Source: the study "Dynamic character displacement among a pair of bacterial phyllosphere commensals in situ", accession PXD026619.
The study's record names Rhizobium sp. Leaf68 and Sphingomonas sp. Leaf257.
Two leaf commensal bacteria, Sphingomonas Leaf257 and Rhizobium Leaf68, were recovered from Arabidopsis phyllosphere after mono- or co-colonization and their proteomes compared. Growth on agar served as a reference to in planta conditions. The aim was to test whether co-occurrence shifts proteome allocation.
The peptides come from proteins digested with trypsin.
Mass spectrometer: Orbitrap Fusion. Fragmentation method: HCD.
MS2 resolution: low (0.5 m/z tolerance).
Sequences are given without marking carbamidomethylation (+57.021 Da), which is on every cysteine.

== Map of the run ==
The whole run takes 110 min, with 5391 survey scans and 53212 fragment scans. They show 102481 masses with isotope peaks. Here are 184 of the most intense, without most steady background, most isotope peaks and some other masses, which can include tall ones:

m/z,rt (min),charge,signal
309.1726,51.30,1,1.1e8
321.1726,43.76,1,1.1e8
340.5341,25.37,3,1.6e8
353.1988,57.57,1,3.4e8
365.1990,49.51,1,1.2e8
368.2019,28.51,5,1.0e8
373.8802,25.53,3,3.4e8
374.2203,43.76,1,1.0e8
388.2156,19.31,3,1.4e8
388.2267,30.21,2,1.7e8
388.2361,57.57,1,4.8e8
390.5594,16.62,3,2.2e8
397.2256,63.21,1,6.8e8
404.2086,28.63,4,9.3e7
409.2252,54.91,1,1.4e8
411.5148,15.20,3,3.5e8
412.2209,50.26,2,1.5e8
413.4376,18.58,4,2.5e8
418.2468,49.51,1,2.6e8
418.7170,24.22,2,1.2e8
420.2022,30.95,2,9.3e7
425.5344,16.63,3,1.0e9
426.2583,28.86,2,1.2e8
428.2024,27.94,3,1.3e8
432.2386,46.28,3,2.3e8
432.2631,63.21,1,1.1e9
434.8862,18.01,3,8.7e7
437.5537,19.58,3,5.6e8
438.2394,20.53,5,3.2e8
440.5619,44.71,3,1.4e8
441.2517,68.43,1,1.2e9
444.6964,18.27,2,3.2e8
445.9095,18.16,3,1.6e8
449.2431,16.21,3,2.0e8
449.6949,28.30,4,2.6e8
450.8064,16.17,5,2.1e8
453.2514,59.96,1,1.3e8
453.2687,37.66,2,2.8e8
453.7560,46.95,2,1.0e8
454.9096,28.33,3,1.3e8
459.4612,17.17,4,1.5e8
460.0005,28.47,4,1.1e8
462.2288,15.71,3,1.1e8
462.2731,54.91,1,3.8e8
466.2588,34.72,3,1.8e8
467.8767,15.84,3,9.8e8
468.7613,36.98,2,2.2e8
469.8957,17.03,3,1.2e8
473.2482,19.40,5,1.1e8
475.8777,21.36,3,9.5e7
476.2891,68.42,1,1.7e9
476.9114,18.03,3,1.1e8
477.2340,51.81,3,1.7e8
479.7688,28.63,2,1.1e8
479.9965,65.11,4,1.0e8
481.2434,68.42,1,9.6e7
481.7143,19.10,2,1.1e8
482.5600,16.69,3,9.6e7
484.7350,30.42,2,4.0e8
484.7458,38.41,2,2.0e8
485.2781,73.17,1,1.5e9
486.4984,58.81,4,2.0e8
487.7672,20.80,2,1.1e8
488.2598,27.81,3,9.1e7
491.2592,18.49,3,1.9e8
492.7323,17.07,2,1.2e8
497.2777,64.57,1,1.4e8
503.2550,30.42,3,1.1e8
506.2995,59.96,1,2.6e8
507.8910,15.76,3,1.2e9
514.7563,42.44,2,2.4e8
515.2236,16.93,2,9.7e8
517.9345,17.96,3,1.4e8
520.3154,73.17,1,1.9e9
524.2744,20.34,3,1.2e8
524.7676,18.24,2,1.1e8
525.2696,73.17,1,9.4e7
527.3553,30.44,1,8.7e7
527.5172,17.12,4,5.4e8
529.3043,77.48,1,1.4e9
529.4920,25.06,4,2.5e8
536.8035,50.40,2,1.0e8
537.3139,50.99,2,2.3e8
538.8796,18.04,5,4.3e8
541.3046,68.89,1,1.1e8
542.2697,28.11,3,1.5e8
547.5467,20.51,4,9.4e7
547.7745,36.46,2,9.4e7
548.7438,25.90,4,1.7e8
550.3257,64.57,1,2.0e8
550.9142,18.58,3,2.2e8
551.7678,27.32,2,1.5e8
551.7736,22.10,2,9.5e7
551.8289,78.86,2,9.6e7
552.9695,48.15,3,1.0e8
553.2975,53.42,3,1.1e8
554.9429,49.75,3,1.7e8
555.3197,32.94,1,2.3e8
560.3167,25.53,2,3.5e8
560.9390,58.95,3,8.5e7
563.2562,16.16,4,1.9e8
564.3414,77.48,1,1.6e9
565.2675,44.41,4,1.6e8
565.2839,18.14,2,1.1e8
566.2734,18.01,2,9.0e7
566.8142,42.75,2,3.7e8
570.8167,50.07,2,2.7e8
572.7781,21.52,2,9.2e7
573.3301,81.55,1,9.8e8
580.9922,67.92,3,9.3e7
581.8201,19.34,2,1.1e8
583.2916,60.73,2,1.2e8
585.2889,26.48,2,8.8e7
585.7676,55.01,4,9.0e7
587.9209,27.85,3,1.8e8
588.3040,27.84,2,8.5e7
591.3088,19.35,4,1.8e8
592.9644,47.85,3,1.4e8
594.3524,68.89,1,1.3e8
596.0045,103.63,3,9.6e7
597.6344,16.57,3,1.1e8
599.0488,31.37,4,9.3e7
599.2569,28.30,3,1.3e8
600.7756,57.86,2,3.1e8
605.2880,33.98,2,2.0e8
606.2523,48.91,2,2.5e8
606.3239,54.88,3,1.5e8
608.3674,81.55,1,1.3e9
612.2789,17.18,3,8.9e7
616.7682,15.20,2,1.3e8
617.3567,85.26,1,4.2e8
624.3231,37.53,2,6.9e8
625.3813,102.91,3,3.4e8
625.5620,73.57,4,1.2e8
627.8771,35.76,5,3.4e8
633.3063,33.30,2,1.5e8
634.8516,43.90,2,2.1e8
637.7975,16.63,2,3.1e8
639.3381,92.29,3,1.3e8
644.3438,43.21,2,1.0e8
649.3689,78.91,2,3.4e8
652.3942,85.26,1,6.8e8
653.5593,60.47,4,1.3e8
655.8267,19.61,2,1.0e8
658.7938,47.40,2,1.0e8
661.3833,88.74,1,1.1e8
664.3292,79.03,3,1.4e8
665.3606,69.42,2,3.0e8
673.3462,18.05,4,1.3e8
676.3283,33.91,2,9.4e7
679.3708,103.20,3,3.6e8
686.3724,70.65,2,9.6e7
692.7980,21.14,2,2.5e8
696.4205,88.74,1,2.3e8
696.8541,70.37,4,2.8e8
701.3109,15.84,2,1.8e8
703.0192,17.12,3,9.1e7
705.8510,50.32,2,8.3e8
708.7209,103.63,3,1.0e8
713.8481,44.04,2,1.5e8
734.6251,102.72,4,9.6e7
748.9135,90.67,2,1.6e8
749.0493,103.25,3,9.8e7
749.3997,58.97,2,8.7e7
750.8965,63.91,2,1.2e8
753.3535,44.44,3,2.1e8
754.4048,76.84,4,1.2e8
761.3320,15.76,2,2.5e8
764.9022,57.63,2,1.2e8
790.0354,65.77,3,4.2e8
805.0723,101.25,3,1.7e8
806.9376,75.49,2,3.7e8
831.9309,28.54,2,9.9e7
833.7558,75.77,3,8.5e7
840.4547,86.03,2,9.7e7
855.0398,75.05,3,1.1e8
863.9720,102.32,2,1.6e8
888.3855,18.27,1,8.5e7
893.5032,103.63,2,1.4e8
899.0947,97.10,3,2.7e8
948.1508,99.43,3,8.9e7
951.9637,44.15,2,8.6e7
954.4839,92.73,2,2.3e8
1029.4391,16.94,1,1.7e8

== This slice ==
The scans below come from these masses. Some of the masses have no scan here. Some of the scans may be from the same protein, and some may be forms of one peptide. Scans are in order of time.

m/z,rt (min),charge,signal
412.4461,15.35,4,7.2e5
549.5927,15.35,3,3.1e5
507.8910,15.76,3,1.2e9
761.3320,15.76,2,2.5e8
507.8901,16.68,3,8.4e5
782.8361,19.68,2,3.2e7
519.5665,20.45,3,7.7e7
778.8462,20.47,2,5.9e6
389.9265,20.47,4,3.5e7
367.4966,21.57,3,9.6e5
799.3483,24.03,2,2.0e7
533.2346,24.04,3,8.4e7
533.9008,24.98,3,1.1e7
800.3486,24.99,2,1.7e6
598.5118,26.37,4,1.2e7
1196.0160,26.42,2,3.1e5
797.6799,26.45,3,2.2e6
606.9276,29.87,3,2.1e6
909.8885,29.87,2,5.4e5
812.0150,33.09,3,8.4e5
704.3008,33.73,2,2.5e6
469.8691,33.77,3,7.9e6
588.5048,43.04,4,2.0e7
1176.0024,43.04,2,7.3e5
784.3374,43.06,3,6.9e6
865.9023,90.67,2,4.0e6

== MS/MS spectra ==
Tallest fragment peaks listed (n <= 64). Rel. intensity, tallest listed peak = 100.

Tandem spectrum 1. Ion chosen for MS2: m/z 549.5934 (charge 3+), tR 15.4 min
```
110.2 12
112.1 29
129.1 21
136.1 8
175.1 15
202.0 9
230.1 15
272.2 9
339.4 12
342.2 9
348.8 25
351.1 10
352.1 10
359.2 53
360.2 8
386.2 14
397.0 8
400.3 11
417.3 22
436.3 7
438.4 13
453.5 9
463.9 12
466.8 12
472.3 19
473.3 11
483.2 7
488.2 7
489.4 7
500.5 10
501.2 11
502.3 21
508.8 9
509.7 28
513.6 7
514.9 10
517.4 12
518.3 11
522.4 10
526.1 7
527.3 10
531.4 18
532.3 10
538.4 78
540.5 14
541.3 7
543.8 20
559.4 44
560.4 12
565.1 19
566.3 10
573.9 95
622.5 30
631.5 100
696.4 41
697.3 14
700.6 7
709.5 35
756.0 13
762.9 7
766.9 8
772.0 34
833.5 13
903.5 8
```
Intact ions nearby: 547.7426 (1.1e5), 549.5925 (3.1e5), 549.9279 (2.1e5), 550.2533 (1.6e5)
Explained peaks: 175.1 -> y1 | 359.2 -> y3 | 472.3 -> y4 | 559.4 -> y5 | 696.4 -> y6 | 348.8 -> y6 2+ | 833.5 -> y7 | 417.3 -> y7 2+ | 509.7 -> y9 2+ | 538.4 -> y10 2+ | 573.9 -> y11 2+ | 631.5 -> y12 2+ | 709.5 -> y13 2+ | 766.9 -> y14 2+ | 230.1 -> b2 | 386.2 -> b3 | 501.2 -> b4 | 342.2 -> y3-NH3 | 700.6 -> y13-H2O 2+ | 483.2 -> b4-H2O | 202.0 -> a2 | 543.8 -> precursor-H2O 3+ | 110.2 -> immonium H | 360.2 -> y3 isotope | 560.4 -> y5 isotope | 697.3 -> y6 isotope
Suggested sequence: NDRDAGGQHHSIPSR (prob. 90%)
From: a variant or close relative of DUF2171 domain-containing protein (N4G62_07690, A0ABU5LPN5, Sphingomonas sanguinis)

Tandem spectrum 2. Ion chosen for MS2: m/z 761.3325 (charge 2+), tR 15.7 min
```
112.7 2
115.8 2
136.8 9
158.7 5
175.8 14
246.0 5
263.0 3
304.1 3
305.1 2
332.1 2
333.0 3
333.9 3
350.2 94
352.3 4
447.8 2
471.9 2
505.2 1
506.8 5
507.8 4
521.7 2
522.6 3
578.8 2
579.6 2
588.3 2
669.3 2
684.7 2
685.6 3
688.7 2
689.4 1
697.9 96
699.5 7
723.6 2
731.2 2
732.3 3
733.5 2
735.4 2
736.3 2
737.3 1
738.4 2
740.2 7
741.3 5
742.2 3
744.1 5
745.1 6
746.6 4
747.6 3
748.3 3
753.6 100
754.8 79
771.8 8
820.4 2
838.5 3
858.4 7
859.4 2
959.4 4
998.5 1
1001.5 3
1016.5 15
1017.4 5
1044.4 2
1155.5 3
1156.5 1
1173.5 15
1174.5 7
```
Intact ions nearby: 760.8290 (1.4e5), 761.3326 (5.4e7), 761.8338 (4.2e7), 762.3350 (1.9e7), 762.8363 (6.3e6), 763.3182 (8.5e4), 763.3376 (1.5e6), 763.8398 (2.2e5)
Explained peaks: 858.4 -> y8 | 838.5 -> b8 | 1001.5 -> b9 | 1173.5 -> b11 | 820.4 -> b8-H2O | 1155.5 -> b11-H2O | 859.4 -> y8 isotope | 1174.5 -> b11 isotope
Suggested sequence: EAYRGSSSYGDSSR (prob. 90%)
From: a variant or close relative of DUF2171 domain-containing protein (N4G62_07690, A0ABU5LPN5, Sphingomonas sanguinis)

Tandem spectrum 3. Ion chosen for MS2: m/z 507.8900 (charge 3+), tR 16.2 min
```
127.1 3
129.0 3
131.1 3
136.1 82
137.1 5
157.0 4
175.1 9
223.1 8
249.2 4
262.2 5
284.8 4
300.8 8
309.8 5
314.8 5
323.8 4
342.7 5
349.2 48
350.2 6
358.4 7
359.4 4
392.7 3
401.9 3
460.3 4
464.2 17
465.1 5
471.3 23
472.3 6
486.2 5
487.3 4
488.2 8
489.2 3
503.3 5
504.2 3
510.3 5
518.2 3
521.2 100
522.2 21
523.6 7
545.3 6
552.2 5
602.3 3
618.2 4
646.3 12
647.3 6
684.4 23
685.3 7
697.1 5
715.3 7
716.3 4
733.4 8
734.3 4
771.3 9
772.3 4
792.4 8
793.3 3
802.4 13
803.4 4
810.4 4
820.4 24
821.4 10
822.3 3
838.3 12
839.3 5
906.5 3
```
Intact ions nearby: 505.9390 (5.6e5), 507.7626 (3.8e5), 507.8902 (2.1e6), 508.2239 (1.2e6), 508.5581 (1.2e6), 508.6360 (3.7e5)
Explained peaks: 175.1 -> y1 | 262.2 -> y2 | 349.2 -> y3 | 464.2 -> y4 | 521.2 -> y5 | 684.4 -> y6 | 771.3 -> y7 | 838.3 -> b8 | 646.3 -> b6-H2O | 733.4 -> b7-H2O | 820.4 -> b8-H2O | 136.1 -> immonium Y | 350.2 -> y3 isotope | 465.1 -> y4 isotope | 522.2 -> y5 isotope | 685.3 -> y6 isotope | 772.3 -> y7 isotope | 821.4 -> b8-H2O isotope | 839.3 -> b8 isotope
Suggested sequence: EAYRGSSSYGDSSR (prob. 99%)
From: a variant or close relative of DUF2171 domain-containing protein (N4G62_07690, A0ABU5LPN5, Sphingomonas sanguinis)

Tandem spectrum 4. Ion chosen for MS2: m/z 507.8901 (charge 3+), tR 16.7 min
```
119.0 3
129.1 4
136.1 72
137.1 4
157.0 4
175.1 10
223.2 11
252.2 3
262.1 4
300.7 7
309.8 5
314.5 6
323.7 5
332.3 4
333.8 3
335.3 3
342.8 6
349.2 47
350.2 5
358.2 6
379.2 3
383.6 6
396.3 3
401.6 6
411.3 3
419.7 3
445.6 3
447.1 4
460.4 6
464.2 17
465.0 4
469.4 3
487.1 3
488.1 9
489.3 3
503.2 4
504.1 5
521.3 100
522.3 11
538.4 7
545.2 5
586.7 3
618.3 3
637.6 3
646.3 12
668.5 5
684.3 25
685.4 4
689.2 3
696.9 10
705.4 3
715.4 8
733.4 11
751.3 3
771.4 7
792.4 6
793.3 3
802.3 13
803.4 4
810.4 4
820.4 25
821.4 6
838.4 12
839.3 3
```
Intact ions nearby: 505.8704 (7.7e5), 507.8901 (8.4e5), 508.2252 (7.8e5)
Same precursor as scan 3. Recurring here: that scan's b8, y1, y2, y3, y4, y5, y6 and y7.
Explained peaks: 175.1 -> y1 | 262.1 -> y2 | 349.2 -> y3 | 464.2 -> y4 | 521.3 -> y5 | 684.3 -> y6 | 771.4 -> y7 | 696.9 -> y13 2+ | 751.3 -> b7 | 838.4 -> b8 | 646.3 -> b6-H2O | 733.4 -> b7-H2O | 820.4 -> b8-H2O | 136.1 -> immonium Y | 350.2 -> y3 isotope | 465.0 -> y4 isotope | 522.3 -> y5 isotope | 685.4 -> y6 isotope | 839.3 -> b8 isotope
Suggested sequence: EAYRGSSSYGDSSR (prob. 99%)
From: a variant or close relative of DUF2171 domain-containing protein (N4G62_07690, A0ABU5LPN5, Sphingomonas sanguinis)

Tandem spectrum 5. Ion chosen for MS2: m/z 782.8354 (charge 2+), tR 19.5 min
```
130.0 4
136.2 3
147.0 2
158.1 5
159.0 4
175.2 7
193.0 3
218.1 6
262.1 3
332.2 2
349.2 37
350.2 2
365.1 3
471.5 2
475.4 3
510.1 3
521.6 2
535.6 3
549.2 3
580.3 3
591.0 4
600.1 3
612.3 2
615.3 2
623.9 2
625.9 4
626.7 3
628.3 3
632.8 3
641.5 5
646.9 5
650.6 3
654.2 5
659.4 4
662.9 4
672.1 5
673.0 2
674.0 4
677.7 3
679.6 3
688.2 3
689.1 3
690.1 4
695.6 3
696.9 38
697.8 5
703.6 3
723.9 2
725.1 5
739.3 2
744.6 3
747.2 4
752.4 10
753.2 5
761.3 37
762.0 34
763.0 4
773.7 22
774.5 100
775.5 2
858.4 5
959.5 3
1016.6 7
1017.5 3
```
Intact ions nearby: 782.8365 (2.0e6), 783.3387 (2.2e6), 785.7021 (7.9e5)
Explained peaks: 175.2 -> y1 | 262.1 -> y2 | 349.2 -> y3 | 858.4 -> y8 | 696.9 -> y13 2+ | 158.1 -> y1-NH3 | 332.2 -> y3-NH3 | 690.1 -> b6-NH3 | 773.7 -> precursor-H2O 2+ | 136.2 -> immonium Y | 350.2 -> y3 isotope
Suggested sequence: [Carbamyl]-EAYRGSSSYGDSSR (prob. 35%)
From: a variant or close relative of DUF2171 domain-containing protein (N4G62_07690, A0ABU5LPN5, Sphingomonas sanguinis), if the peptide is right

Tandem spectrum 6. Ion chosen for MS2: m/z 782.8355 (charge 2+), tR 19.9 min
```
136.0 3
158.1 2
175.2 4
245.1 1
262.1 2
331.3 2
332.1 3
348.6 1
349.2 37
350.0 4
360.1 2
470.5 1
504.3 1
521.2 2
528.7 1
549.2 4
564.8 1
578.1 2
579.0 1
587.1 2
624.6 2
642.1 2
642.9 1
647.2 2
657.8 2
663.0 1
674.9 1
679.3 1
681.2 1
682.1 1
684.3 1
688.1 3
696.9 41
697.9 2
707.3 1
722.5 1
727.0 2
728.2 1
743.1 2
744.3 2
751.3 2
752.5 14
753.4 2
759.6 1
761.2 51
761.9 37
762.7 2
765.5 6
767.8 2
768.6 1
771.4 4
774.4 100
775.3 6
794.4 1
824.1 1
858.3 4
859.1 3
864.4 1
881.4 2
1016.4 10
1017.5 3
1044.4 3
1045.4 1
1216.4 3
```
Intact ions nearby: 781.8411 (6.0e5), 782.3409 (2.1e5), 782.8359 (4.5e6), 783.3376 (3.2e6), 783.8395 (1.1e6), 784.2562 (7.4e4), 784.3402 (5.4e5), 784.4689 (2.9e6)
Relative to scan 2, the neutral mass is about 43.01 Da heavier. Shared peaks include that scan's y8. Moved by the same mass: scan 2's b9 to 1044.4, b11 to 1216.4.
Explained peaks: 175.2 -> y1 | 349.2 -> y3 | 771.4 -> y7 | 858.3 -> y8 | 696.9 -> y13 2+ | 1044.4 -> b9 | 1216.4 -> b11 | 158.1 -> y1-NH3 | 331.3 -> y3-H2O | 332.1 -> y3-NH3 | 1016.4 -> a9 | 136.0 -> immonium Y | 350.0 -> y3 isotope | 1045.4 -> b9 isotope
Suggested sequence: [Carbamyl]-EAYRGSSSYGDSSR (prob. 80%)
From: a variant or close relative of DUF2171 domain-containing protein (N4G62_07690, A0ABU5LPN5, Sphingomonas sanguinis), if the peptide is right

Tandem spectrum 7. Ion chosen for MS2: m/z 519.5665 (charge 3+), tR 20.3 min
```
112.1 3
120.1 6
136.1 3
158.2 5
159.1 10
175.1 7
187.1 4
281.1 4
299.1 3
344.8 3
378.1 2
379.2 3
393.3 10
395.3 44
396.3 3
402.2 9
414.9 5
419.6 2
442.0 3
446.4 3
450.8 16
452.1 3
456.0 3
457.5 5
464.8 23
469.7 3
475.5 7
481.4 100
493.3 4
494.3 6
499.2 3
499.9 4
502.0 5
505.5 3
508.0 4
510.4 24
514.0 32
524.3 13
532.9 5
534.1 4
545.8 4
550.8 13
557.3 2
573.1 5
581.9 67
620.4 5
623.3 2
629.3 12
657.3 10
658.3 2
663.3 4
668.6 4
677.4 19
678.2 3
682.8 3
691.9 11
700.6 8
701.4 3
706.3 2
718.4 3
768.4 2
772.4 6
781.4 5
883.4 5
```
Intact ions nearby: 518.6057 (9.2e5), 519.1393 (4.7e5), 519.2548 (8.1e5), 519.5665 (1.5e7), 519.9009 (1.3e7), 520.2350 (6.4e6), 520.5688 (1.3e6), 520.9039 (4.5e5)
Explained peaks: 175.1 -> y1 | 395.3 -> y3 | 510.4 -> y4 | 657.3 -> y5 | 772.4 -> y6 | 464.8 -> y7 2+ | 550.8 -> y9 2+ | 481.4 -> y12 3+ | 187.1 -> b2 | 629.3 -> b6 | 393.3 -> b7 2+ | 450.8 -> b8 2+ | 524.3 -> b9 2+ | 581.9 -> b10 2+ | 663.3 -> b11 2+ | 691.9 -> b12 2+ | 158.2 -> y1-NH3 | 493.3 -> y4-NH3 | 159.1 -> a2 | 514.0 -> precursor-H2O 3+ | 120.1 -> immonium F | 136.1 -> immonium Y | 396.3 -> y3 isotope | 658.3 -> y5 isotope
Suggested sequence: DANRGDRDFDYGR (prob. 99%)
From: DUF2171 domain-containing protein (N4G62_07690, A0ABU5LPN5, Sphingomonas sanguinis)

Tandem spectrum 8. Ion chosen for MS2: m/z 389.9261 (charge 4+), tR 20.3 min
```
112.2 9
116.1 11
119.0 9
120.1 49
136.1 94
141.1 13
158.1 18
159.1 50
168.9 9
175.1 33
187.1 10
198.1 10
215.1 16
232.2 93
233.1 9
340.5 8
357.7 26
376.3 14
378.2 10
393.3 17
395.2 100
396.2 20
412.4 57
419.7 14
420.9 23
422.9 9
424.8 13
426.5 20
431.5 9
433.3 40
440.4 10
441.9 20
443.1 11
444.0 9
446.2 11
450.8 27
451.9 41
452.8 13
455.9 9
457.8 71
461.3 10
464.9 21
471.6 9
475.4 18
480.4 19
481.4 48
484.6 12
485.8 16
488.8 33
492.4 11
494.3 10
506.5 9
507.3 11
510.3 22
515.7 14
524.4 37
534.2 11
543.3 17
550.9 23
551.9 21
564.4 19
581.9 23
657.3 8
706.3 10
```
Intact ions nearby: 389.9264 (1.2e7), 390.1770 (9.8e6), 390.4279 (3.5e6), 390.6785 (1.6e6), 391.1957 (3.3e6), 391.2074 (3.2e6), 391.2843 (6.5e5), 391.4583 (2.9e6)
The same neutral mass as scan 7, at another charge and at about the same time. Recurring here: that scan's b10 2+, y1, y3, y4, y5, y7 2+, y9 2+ and y12 3+.
Explained peaks: 175.1 -> y1 | 232.2 -> y2 | 395.2 -> y3 | 510.3 -> y4 | 657.3 -> y5 | 464.9 -> y7 2+ | 550.9 -> y9 2+ | 457.8 -> y11 3+ | 481.4 -> y12 3+ | 187.1 -> b2 | 393.3 -> b7 2+ | 450.8 -> b8 2+ | 524.4 -> b9 2+ | 581.9 -> b10 2+ | 159.1 -> a2 | 120.1 -> immonium F | 136.1 -> immonium Y | 396.2 -> y3 isotope
Suggested sequence: DANRGDRDFDYGR (prob. 99%)
From: DUF2171 domain-containing protein (N4G62_07690, A0ABU5LPN5, Sphingomonas sanguinis)

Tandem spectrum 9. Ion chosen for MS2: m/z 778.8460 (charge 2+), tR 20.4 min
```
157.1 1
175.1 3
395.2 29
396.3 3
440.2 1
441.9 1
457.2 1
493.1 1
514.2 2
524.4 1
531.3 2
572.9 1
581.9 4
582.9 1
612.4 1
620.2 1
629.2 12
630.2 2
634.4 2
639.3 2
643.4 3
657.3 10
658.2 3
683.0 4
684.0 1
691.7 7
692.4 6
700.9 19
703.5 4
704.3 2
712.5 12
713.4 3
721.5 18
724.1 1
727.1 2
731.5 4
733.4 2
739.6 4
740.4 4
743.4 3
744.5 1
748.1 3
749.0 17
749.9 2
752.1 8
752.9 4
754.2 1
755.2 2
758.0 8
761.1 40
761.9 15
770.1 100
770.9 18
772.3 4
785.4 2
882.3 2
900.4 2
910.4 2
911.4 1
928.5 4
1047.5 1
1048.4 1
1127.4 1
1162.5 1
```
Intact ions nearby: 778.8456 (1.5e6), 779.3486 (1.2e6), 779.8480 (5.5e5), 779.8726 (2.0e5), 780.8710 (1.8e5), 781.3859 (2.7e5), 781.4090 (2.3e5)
Same neutral mass as scan 7, in a different charge state and at about the same time. Recurring here: that scan's b6, b10 2+, y1, y3, y5 and y6.
Explained peaks: 175.1 -> y1 | 395.2 -> y3 | 657.3 -> y5 | 772.3 -> y6 | 928.5 -> y7 | 721.5 -> y12 2+ | 629.2 -> b6 | 785.4 -> b7 | 900.4 -> b8 | 1047.5 -> b9 | 1162.5 -> b10 | 581.9 -> b10 2+ | 910.4 -> y7-H2O | 712.5 -> y12-H2O 2+ | 770.1 -> precursor-H2O 2+ | 396.3 -> y3 isotope | 630.2 -> b6 isotope | 658.2 -> y5 isotope | 1048.4 -> b9 isotope
Suggested sequence: DANRGDRDFDYGR (prob. 99%)
From: DUF2171 domain-containing protein (N4G62_07690, A0ABU5LPN5, Sphingomonas sanguinis)

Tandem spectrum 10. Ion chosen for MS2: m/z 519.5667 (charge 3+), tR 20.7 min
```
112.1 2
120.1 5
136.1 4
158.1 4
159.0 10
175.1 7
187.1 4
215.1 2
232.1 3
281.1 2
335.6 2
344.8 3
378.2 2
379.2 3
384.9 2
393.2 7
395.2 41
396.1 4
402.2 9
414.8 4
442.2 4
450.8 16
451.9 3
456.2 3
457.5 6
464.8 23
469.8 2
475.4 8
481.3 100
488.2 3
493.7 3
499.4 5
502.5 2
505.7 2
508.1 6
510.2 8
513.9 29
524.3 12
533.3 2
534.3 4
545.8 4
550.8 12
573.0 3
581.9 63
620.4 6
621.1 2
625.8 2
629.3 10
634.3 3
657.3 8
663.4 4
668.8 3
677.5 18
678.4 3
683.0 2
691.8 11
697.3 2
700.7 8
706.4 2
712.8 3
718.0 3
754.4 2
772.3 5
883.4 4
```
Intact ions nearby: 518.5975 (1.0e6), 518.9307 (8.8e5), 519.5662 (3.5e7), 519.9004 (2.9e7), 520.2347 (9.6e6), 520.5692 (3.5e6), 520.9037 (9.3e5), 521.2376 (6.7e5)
The same precursor as scan 7 and at about the same time. Shared peaks include that scan's y1, y3, y4, y5, y6, y7 2+, y9 2+ and y12 3+.
Explained peaks: 175.1 -> y1 | 232.1 -> y2 | 395.2 -> y3 | 510.2 -> y4 | 657.3 -> y5 | 772.3 -> y6 | 464.8 -> y7 2+ | 550.8 -> y9 2+ | 481.3 -> y12 3+ | 187.1 -> b2 | 629.3 -> b6 | 393.2 -> b7 2+ | 450.8 -> b8 2+ | 524.3 -> b9 2+ | 581.9 -> b10 2+ | 663.4 -> b11 2+ | 691.8 -> b12 2+ | 158.1 -> y1-NH3 | 159.0 -> a2 | 120.1 -> immonium F | 136.1 -> immonium Y | 396.1 -> y3 isotope
Suggested sequence: DANRGDRDFDYGR (prob. 99%)
From: DUF2171 domain-containing protein (N4G62_07690, A0ABU5LPN5, Sphingomonas sanguinis)

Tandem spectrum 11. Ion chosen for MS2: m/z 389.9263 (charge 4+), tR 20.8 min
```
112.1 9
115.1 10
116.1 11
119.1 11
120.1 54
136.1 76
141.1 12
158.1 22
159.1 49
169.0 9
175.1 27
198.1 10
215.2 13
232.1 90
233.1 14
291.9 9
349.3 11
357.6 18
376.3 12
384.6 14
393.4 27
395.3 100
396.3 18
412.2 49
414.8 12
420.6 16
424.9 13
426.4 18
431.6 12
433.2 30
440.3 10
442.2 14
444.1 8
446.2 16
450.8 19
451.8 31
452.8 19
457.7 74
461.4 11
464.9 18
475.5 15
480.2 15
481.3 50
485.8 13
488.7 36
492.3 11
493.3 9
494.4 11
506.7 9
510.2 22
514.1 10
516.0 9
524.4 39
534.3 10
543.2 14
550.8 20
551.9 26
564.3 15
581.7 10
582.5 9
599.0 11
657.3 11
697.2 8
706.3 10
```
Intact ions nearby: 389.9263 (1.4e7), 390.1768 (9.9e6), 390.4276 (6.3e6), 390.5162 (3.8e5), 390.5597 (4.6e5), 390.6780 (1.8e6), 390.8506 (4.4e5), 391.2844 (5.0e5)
The same precursor as scan 8 and at about the same time. Shared peaks include scan 8's y2, y3, y4, y5, y7 2+, y9 2+, y11 3+ and y12 3+.
Explained peaks: 175.1 -> y1 | 232.1 -> y2 | 395.3 -> y3 | 510.2 -> y4 | 657.3 -> y5 | 464.9 -> y7 2+ | 550.8 -> y9 2+ | 457.7 -> y11 3+ | 481.3 -> y12 3+ | 393.4 -> b7 2+ | 450.8 -> b8 2+ | 524.4 -> b9 2+ | 581.7 -> b10 2+ | 158.1 -> y1-NH3 | 215.2 -> y2-NH3 | 169.0 -> b2-H2O | 159.1 -> a2 | 120.1 -> immonium F | 136.1 -> immonium Y | 396.3 -> y3 isotope
Suggested sequence: DANRGDRDFDYGR (prob. 99%)
From: DUF2171 domain-containing protein (N4G62_07690, A0ABU5LPN5, Sphingomonas sanguinis)

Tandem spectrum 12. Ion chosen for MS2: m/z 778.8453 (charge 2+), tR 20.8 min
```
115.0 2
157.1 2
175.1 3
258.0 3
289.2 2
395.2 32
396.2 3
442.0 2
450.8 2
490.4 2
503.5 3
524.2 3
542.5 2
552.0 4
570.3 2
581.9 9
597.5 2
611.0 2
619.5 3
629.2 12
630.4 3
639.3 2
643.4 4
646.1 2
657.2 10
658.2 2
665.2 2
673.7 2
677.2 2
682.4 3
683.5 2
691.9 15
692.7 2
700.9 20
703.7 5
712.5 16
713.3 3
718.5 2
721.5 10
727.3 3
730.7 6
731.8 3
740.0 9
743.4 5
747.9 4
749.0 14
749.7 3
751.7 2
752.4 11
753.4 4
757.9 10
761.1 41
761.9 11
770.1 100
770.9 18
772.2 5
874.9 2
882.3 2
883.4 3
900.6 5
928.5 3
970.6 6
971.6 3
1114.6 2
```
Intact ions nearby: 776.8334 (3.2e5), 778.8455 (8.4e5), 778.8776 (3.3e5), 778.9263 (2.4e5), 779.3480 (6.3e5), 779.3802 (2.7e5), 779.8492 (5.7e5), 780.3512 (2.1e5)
Same neutral mass as scan 11, at another charge and at about the same time. Recurring here: that scan's b10 2+, y1, y3 and y5.
Explained peaks: 175.1 -> y1 | 395.2 -> y3 | 657.2 -> y5 | 772.2 -> y6 | 928.5 -> y7 | 721.5 -> y12 2+ | 629.2 -> b6 | 581.9 -> b10 2+ | 691.9 -> b12 2+ | 157.1 -> y1-H2O | 639.3 -> y5-H2O | 712.5 -> y12-H2O 2+ | 883.4 -> b8-NH3 | 770.1 -> precursor-H2O 2+ | 396.2 -> y3 isotope | 630.4 -> b6 isotope | 658.2 -> y5 isotope
Suggested sequence: DANRGDRDFDYGR (prob. 99%)
From: DUF2171 domain-containing protein (N4G62_07690, A0ABU5LPN5, Sphingomonas sanguinis)

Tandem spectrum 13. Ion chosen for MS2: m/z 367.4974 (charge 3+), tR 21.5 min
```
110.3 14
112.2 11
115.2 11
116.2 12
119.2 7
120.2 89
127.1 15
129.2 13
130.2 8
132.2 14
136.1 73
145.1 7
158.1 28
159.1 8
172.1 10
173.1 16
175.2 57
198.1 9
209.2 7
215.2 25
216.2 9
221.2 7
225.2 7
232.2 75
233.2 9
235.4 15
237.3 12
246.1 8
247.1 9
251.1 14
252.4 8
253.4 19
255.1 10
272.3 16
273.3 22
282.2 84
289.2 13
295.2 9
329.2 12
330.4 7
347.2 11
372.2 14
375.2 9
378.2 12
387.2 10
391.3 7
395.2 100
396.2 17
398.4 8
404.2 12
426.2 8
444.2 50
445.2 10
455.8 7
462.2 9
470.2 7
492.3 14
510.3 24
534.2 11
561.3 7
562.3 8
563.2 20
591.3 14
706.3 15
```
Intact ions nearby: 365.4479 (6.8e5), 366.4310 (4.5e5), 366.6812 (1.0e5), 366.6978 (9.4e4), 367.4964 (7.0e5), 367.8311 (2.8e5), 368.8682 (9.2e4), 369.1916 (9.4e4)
Compared with scan 8, this peptide measures about 456.20 Da lighter. The peaks in common include scan 8's y1, y2, y3 and y4.
Explained peaks: 175.2 -> y1 | 232.2 -> y2 | 395.2 -> y3 | 510.3 -> y4 | 387.2 -> y6 2+ | 173.1 -> b2 | 444.2 -> b4 | 591.3 -> b5 | 706.3 -> b6 | 158.1 -> y1-NH3 | 215.2 -> y2-NH3 | 455.8 -> y7-H2O 2+ | 145.1 -> a2 | 329.2 -> b3 or y5 2+ | 426.2 -> b4-H2O or b7-H2O 2+ | 120.2 -> immonium F | 136.1 -> immonium Y | 396.2 -> y3 isotope | 445.2 -> b4 isotope
Suggested sequence: GDRDFDYGR (prob. 99%)
From: DUF2171 domain-containing protein (N4G62_07690, A0ABU5LPN5, Sphingomonas sanguinis)

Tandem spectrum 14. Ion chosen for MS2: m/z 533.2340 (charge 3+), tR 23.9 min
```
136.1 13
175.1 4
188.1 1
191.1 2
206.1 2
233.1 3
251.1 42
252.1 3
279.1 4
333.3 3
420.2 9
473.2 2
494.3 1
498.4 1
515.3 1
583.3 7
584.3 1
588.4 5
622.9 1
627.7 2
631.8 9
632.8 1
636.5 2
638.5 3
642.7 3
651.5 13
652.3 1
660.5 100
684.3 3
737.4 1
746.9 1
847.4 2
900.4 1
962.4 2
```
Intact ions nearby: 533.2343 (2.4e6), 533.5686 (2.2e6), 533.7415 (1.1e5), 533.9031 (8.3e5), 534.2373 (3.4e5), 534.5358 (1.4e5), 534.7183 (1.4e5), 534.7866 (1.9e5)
Explained peaks: 175.1 -> y1 | 333.3 -> y3 | 420.2 -> y4 | 583.3 -> y5 | 684.3 -> y6 | 847.4 -> y7 | 962.4 -> y8 | 588.4 -> y10 2+ | 631.8 -> y11 2+ | 660.5 -> y12 2+ | 279.1 -> b2 | 636.5 -> b6 | 651.5 -> y12-H2O 2+ | 251.1 -> a2 | 136.1 -> immonium Y | 584.3 -> y5 isotope
Suggested sequence: DYGSGRDYTYSSAR (prob. 99%)
From: DUF2171 domain-containing protein (N4G62_07690, A0ABU5LPN5, Sphingomonas sanguinis)

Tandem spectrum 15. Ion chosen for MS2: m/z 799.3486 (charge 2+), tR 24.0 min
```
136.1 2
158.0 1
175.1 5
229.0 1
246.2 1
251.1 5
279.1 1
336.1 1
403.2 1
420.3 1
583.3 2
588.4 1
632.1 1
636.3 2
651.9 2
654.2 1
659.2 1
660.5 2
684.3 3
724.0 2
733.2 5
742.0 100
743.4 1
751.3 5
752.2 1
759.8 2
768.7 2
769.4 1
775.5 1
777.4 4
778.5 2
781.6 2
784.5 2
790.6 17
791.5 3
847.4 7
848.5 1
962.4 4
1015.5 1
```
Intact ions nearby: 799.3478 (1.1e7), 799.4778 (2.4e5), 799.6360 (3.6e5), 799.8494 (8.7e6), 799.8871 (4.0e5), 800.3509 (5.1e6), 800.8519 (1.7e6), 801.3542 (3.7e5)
Same neutral mass as scan 14, at another charge and at about the same time. The peaks in common include that scan's b6, y1, y4, y5, y6, y7 and y8.
Explained peaks: 175.1 -> y1 | 246.2 -> y2 | 420.3 -> y4 | 583.3 -> y5 | 684.3 -> y6 | 847.4 -> y7 | 962.4 -> y8 | 742.0 -> y13 2+ | 636.3 -> b6 | 751.3 -> b7 | 1015.5 -> b9 | 733.2 -> b7-H2O | 251.1 -> a2 | 790.6 -> precursor-H2O 2+ | 752.2 -> b7 isotope | 848.5 -> y7 isotope
Suggested sequence: DYGSGRDYTYSSAR (prob. 99%)
From: DUF2171 domain-containing protein (N4G62_07690, A0ABU5LPN5, Sphingomonas sanguinis)

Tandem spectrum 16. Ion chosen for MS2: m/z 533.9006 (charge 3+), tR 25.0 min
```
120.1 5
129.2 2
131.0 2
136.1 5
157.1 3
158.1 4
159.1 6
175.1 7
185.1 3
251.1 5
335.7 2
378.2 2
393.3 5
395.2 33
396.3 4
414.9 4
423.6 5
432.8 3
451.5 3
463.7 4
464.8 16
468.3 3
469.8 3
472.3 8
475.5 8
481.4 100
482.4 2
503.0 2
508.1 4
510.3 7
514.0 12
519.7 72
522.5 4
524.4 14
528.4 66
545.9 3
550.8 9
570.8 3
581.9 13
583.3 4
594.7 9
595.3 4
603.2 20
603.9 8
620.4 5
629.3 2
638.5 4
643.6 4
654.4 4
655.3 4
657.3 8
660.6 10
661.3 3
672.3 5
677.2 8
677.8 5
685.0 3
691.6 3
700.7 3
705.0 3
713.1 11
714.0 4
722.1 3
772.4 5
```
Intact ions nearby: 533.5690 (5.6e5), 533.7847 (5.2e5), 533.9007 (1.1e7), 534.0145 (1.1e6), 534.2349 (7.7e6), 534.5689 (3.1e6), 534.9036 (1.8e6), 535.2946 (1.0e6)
Against scan 10, the neutral mass is about 43.00 Da heavier. Shared peaks include scan 10's y1, y3, y4, y5, y6, y7 2+, y9 2+ and y12 3+. Shifted by that mass, divided by the ion's charge: scan 10's b6 to 672.3, b10 2+ to 603.2.
Explained peaks: 175.1 -> y1 | 395.2 -> y3 | 510.3 -> y4 | 657.3 -> y5 | 772.4 -> y6 | 464.8 -> y7 2+ | 550.8 -> y9 2+ | 481.4 -> y12 3+ | 159.1 -> b1 | 672.3 -> b6 | 603.2 -> b10 2+ | 157.1 -> y1-H2O | 158.1 -> y1-NH3 | 131.0 -> a1 | 472.3 -> b8 2+ or a4 | 594.7 -> b10-H2O 2+ or b10-NH3 2+ | 713.1 -> y12-NH3 2+ or b12 2+ | 120.1 -> immonium F | 136.1 -> immonium Y | 396.3 -> y3 isotope
Suggested sequence: [Carbamyl]-DANRGDRDFDYGR (prob. 85%)
From: DUF2171 domain-containing protein (N4G62_07690, A0ABU5LPN5, Sphingomonas sanguinis)

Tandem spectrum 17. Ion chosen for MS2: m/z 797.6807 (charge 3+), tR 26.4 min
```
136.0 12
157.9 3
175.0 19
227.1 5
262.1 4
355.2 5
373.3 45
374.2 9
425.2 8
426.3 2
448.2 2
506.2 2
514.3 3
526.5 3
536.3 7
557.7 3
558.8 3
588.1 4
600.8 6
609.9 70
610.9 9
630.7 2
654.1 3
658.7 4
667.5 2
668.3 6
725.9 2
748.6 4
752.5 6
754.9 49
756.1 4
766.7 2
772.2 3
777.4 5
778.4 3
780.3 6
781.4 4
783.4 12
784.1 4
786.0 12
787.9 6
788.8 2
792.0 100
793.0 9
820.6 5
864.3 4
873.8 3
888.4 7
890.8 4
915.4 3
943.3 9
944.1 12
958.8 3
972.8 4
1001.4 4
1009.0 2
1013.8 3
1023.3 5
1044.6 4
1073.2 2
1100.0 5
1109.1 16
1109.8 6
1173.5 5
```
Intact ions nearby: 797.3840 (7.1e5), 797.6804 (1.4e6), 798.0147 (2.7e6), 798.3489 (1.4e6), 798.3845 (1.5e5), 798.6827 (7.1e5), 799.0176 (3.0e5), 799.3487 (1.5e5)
Explained peaks: 175.0 -> y1 | 448.2 -> y4 | 668.3 -> y6 | 888.4 -> y8 | 1044.6 -> y9 | 609.9 -> y11 2+ | 777.4 -> y14 2+ | 864.3 -> y16 2+ | 754.9 -> y21 3+ | 1001.4 -> b9 | 1173.5 -> b11 | 752.5 -> b14 2+ | 890.8 -> b17 2+ | 1109.1 -> b21 2+ | 792.0 -> precursor-H2O 3+ | 136.0 -> immonium Y
Suggested sequence: EAYRGSSSYGDSSRGYGYTGDR (prob. 99%)
From: a variant or close relative of DUF2171 domain-containing protein (N4G62_07690, A0ABU5LPN5, Sphingomonas sanguinis)

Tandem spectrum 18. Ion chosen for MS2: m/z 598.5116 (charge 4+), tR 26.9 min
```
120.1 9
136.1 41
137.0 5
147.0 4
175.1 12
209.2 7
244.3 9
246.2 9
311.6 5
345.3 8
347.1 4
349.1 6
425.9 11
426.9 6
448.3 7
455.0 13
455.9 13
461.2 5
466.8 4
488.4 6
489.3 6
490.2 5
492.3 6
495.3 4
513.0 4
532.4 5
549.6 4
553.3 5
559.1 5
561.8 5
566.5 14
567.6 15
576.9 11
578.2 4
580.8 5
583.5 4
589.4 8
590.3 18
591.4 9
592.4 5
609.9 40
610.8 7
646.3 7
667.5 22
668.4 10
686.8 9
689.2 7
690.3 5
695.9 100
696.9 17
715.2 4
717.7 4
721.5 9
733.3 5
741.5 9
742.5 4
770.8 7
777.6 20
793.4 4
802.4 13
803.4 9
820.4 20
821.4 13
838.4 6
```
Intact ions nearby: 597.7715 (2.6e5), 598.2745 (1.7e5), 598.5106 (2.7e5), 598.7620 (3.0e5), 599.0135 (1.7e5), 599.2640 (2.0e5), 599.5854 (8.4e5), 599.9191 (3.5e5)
Same neutral mass as scan 17, at another charge. Recurring here: that scan's y1, y4, y11 2+ and y14 2+.
Explained peaks: 175.1 -> y1 | 347.1 -> y3 | 448.3 -> y4 | 566.5 -> y10 2+ | 609.9 -> y11 2+ | 667.5 -> y12 2+ | 695.9 -> y13 2+ | 777.6 -> y14 2+ | 576.9 -> y16 3+ | 838.4 -> b8 | 686.8 -> y13-H2O 2+ | 646.3 -> b6-H2O | 733.3 -> b7-H2O | 820.4 -> b8-H2O | 136.1 -> immonium Y | 821.4 -> b8-H2O isotope
Suggested sequence: EAYRGSSSYGDSSRGYGYTGDR (prob. 99%)
From: a variant or close relative of DUF2171 domain-containing protein (N4G62_07690, A0ABU5LPN5, Sphingomonas sanguinis)

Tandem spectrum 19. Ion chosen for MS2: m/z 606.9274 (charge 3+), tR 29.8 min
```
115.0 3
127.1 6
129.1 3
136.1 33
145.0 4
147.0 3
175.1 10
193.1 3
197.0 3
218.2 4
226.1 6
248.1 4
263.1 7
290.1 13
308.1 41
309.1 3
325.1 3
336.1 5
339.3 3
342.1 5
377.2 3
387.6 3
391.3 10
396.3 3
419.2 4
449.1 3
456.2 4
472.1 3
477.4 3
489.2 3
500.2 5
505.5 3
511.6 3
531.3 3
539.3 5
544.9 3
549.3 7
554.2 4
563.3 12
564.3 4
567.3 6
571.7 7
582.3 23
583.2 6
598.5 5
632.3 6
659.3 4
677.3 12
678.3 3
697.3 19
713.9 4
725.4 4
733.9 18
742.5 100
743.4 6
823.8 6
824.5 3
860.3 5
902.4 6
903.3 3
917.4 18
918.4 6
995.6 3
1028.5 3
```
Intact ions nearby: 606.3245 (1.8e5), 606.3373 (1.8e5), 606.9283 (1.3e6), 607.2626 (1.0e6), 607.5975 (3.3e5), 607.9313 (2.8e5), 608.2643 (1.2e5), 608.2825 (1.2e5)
Explained peaks: 175.1 -> y1 | 290.1 -> y2 | 419.2 -> y3 | 582.3 -> y4 | 697.3 -> y5 | 860.3 -> y6 | 917.4 -> y7 | 713.9 -> y11 2+ | 742.5 -> y12 2+ | 336.1 -> b3 | 549.3 -> b5 | 677.3 -> b6 | 902.4 -> b8 | 531.3 -> b5-H2O | 659.3 -> b6-H2O | 308.1 -> a3 | 136.1 -> immonium Y | 583.2 -> y4 isotope | 678.3 -> b6 isotope | 903.3 -> b8 isotope | 918.4 -> y7 isotope
Suggested sequence: GDYGRQPQGYDYEDR (prob. 99%)
From: a variant or close relative of DUF2171 domain-containing protein (N4G62_07690, A0ABU5LPN5, Sphingomonas sanguinis)

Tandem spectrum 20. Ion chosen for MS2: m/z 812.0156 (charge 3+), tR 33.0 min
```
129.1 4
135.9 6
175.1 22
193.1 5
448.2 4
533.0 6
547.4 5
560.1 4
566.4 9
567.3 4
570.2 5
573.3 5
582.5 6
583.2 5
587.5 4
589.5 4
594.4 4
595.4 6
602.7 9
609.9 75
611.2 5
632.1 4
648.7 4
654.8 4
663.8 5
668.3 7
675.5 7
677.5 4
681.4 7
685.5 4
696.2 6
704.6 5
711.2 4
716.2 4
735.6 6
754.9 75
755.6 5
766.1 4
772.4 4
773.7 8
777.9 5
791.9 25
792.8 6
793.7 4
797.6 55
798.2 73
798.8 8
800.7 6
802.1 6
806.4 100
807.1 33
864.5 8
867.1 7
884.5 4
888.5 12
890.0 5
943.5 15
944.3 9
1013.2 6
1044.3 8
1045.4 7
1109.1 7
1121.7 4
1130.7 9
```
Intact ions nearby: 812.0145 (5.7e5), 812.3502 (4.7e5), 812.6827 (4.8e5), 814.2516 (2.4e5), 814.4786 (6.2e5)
Explained peaks: 175.1 -> y1 | 448.2 -> y4 | 611.2 -> y5 | 668.3 -> y6 | 888.5 -> y8 | 566.4 -> y10 2+ | 609.9 -> y11 2+ | 754.9 -> y21 3+ | 1130.7 -> b21 2+ | 602.7 -> b17-H2O 3+ | 806.4 -> precursor-H2O 3+ | 135.9 -> immonium Y
Suggested sequence: [Carbamyl]-EAYRGSSSYGDSSRGYGYTGDR (prob. 30%)
From: a variant or close relative of DUF2171 domain-containing protein (N4G62_07690, A0ABU5LPN5, Sphingomonas sanguinis), if the peptide is right

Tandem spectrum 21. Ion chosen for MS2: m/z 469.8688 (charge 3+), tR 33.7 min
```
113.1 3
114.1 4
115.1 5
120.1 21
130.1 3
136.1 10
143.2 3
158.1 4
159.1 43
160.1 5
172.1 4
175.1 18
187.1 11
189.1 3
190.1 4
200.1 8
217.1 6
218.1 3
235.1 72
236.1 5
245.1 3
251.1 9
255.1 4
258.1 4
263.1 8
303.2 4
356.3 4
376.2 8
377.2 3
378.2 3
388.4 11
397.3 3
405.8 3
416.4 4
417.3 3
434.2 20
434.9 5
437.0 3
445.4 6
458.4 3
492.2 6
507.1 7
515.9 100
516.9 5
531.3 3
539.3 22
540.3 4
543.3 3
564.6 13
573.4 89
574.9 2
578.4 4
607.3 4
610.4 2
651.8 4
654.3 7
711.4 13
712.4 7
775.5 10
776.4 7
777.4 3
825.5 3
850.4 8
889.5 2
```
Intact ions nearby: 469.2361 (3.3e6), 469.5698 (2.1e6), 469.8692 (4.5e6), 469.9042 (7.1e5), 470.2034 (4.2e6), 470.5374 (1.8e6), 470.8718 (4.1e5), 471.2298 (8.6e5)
Explained peaks: 175.1 -> y1 | 376.2 -> y4 | 539.3 -> y5 | 654.3 -> y6 | 405.8 -> y7 2+ | 434.2 -> y8 2+ | 515.9 -> y9 2+ | 573.4 -> y10 2+ | 263.1 -> b2 | 158.1 -> y1-NH3 | 850.4 -> y8-NH3 | 245.1 -> b2-H2O | 235.1 -> a2 | 564.6 -> y10-H2O 2+ or y10-NH3 2+ | 120.1 -> immonium F | 136.1 -> immonium Y | 540.3 -> y5 isotope
Suggested sequence: DFDYGRDYGSGR (prob. 98%)
From: DUF2171 domain-containing protein (N4G62_07690, A0ABU5LPN5, Sphingomonas sanguinis)

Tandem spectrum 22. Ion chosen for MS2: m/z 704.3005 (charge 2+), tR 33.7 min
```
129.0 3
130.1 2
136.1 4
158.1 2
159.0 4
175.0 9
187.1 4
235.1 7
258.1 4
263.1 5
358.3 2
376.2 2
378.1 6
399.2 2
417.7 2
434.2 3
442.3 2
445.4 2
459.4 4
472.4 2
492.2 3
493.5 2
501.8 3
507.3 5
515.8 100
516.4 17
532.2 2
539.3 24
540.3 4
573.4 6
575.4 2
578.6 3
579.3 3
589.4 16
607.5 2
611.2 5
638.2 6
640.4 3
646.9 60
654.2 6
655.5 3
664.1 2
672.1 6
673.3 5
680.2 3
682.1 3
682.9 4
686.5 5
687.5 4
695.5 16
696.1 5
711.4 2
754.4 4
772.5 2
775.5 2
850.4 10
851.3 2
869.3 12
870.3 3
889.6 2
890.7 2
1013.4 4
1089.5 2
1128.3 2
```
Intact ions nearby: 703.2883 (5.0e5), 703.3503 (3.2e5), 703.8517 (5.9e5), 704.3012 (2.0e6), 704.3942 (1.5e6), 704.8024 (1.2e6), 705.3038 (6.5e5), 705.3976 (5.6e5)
Same neutral mass as scan 21, in a different charge state and at about the same time. Recurring here: scan 21's b2, y1, y4, y5, y6, y8 2+ and y9 2+.
Explained peaks: 175.0 -> y1 | 376.2 -> y4 | 539.3 -> y5 | 654.2 -> y6 | 434.2 -> y8 2+ | 515.8 -> y9 2+ | 646.9 -> y11 2+ | 263.1 -> b2 | 378.1 -> b3 | 754.4 -> b6 | 869.3 -> b7 | 1089.5 -> b9 | 158.1 -> y1-NH3 | 850.4 -> y8-NH3 | 1013.4 -> y9-NH3 | 235.1 -> a2 | 695.5 -> precursor-H2O 2+ | 136.1 -> immonium Y | 540.3 -> y5 isotope | 870.3 -> b7 isotope
Suggested sequence: DFDYGRDYGSGR (prob. 98%)
From: DUF2171 domain-containing protein (N4G62_07690, A0ABU5LPN5, Sphingomonas sanguinis)

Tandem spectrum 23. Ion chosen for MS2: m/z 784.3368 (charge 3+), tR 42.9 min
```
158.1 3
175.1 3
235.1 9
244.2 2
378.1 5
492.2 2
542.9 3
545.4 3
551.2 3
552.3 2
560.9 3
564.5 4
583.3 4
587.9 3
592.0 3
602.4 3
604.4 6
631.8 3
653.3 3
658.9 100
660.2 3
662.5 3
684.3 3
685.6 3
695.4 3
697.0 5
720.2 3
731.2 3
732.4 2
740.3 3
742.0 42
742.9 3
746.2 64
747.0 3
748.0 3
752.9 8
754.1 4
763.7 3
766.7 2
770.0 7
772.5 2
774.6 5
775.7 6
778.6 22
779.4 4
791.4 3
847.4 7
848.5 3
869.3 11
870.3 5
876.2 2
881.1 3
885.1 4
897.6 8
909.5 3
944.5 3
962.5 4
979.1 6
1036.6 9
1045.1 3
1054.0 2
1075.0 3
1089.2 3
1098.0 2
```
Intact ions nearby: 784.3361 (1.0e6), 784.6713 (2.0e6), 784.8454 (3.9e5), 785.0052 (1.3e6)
Relative to scan 15, this peptide measures about 753.31 Da heavier. Recurring here: that scan's y1, y5, y6, y7, y8 and y13 2+.
Explained peaks: 175.1 -> y1 | 583.3 -> y5 | 684.3 -> y6 | 847.4 -> y7 | 962.5 -> y8 | 631.8 -> y11 2+ | 742.0 -> y13 2+ | 658.9 -> y17 3+ | 746.2 -> y19 3+ | 378.1 -> b3 | 869.3 -> b7 | 695.4 -> b12 2+ | 752.9 -> b13 2+ | 1036.6 -> y18-NH3 2+ | 235.1 -> a2 | 778.6 -> precursor-H2O 3+ | 848.5 -> y7 isotope | 870.3 -> b7 isotope
Suggested sequence: DFDYGRDYGSGRDYTYSSAR (prob. 99%)
From: DUF2171 domain-containing protein (N4G62_07690, A0ABU5LPN5, Sphingomonas sanguinis)

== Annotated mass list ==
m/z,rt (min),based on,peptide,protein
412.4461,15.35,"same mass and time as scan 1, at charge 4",NDRDAGGQHHSIPSR,a variant or close relative of DUF2171 domain-containing protein (A0ABU5LPN5)
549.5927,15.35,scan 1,NDRDAGGQHHSIPSR,a variant or close relative of DUF2171 domain-containing protein (A0ABU5LPN5)
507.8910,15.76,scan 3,EAYRGSSSYGDSSR,a variant or close relative of DUF2171 domain-containing protein (A0ABU5LPN5)
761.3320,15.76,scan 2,EAYRGSSSYGDSSR,a variant or close relative of DUF2171 domain-containing protein (A0ABU5LPN5)
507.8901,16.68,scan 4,EAYRGSSSYGDSSR,a variant or close relative of DUF2171 domain-containing protein (A0ABU5LPN5)
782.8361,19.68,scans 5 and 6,[Carbamyl]-EAYRGSSSYGDSSR (uncertain),"a variant or close relative of DUF2171 domain-containing protein (A0ABU5LPN5), if the peptide is right"
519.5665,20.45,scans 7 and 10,DANRGDRDFDYGR,DUF2171 domain-containing protein (A0ABU5LPN5)
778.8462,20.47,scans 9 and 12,DANRGDRDFDYGR,DUF2171 domain-containing protein (A0ABU5LPN5)
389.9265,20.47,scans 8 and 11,DANRGDRDFDYGR,DUF2171 domain-containing protein (A0ABU5LPN5)
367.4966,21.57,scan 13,GDRDFDYGR,DUF2171 domain-containing protein (A0ABU5LPN5)
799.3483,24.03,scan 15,DYGSGRDYTYSSAR,DUF2171 domain-containing protein (A0ABU5LPN5)
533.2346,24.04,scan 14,DYGSGRDYTYSSAR,DUF2171 domain-containing protein (A0ABU5LPN5)
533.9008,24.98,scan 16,[Carbamyl]-DANRGDRDFDYGR,DUF2171 domain-containing protein (A0ABU5LPN5)
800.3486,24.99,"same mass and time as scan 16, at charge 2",[Carbamyl]-DANRGDRDFDYGR,DUF2171 domain-containing protein (A0ABU5LPN5)
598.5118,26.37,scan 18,EAYRGSSSYGDSSRGYGYTGDR,a variant or close relative of DUF2171 domain-containing protein (A0ABU5LPN5)
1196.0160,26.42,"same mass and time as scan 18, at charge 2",EAYRGSSSYGDSSRGYGYTGDR,a variant or close relative of DUF2171 domain-containing protein (A0ABU5LPN5)
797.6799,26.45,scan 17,EAYRGSSSYGDSSRGYGYTGDR,a variant or close relative of DUF2171 domain-containing protein (A0ABU5LPN5)
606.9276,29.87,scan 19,GDYGRQPQGYDYEDR,a variant or close relative of DUF2171 domain-containing protein (A0ABU5LPN5)
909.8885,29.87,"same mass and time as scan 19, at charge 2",GDYGRQPQGYDYEDR,a variant or close relative of DUF2171 domain-containing protein (A0ABU5LPN5)
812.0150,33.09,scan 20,[Carbamyl]-EAYRGSSSYGDSSRGYGYTGDR (only a guess),"a variant or close relative of DUF2171 domain-containing protein (A0ABU5LPN5), if the peptide is right"
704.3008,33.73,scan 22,DFDYGRDYGSGR,DUF2171 domain-containing protein (A0ABU5LPN5)
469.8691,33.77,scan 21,DFDYGRDYGSGR,DUF2171 domain-containing protein (A0ABU5LPN5)
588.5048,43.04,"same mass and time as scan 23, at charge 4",DFDYGRDYGSGRDYTYSSAR,DUF2171 domain-containing protein (A0ABU5LPN5)
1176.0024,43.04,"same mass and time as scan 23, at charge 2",DFDYGRDYGSGRDYTYSSAR,DUF2171 domain-containing protein (A0ABU5LPN5)
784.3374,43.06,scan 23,DFDYGRDYGSGRDYTYSSAR,DUF2171 domain-containing protein (A0ABU5LPN5)
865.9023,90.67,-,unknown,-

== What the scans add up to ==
- Scans 1, 2, 3, 4, 7, 8, 9, 10, 11, 12, 13, 14, 15, 16, 17, 18, 19, 21, 22 and 23: 9 peptides of DUF2171 domain-containing protein (N4G62_07690, A0ABU5LPN5, Sphingomonas sanguinis) or of its close relatives. Scans 5, 6 and 20 may belong here too.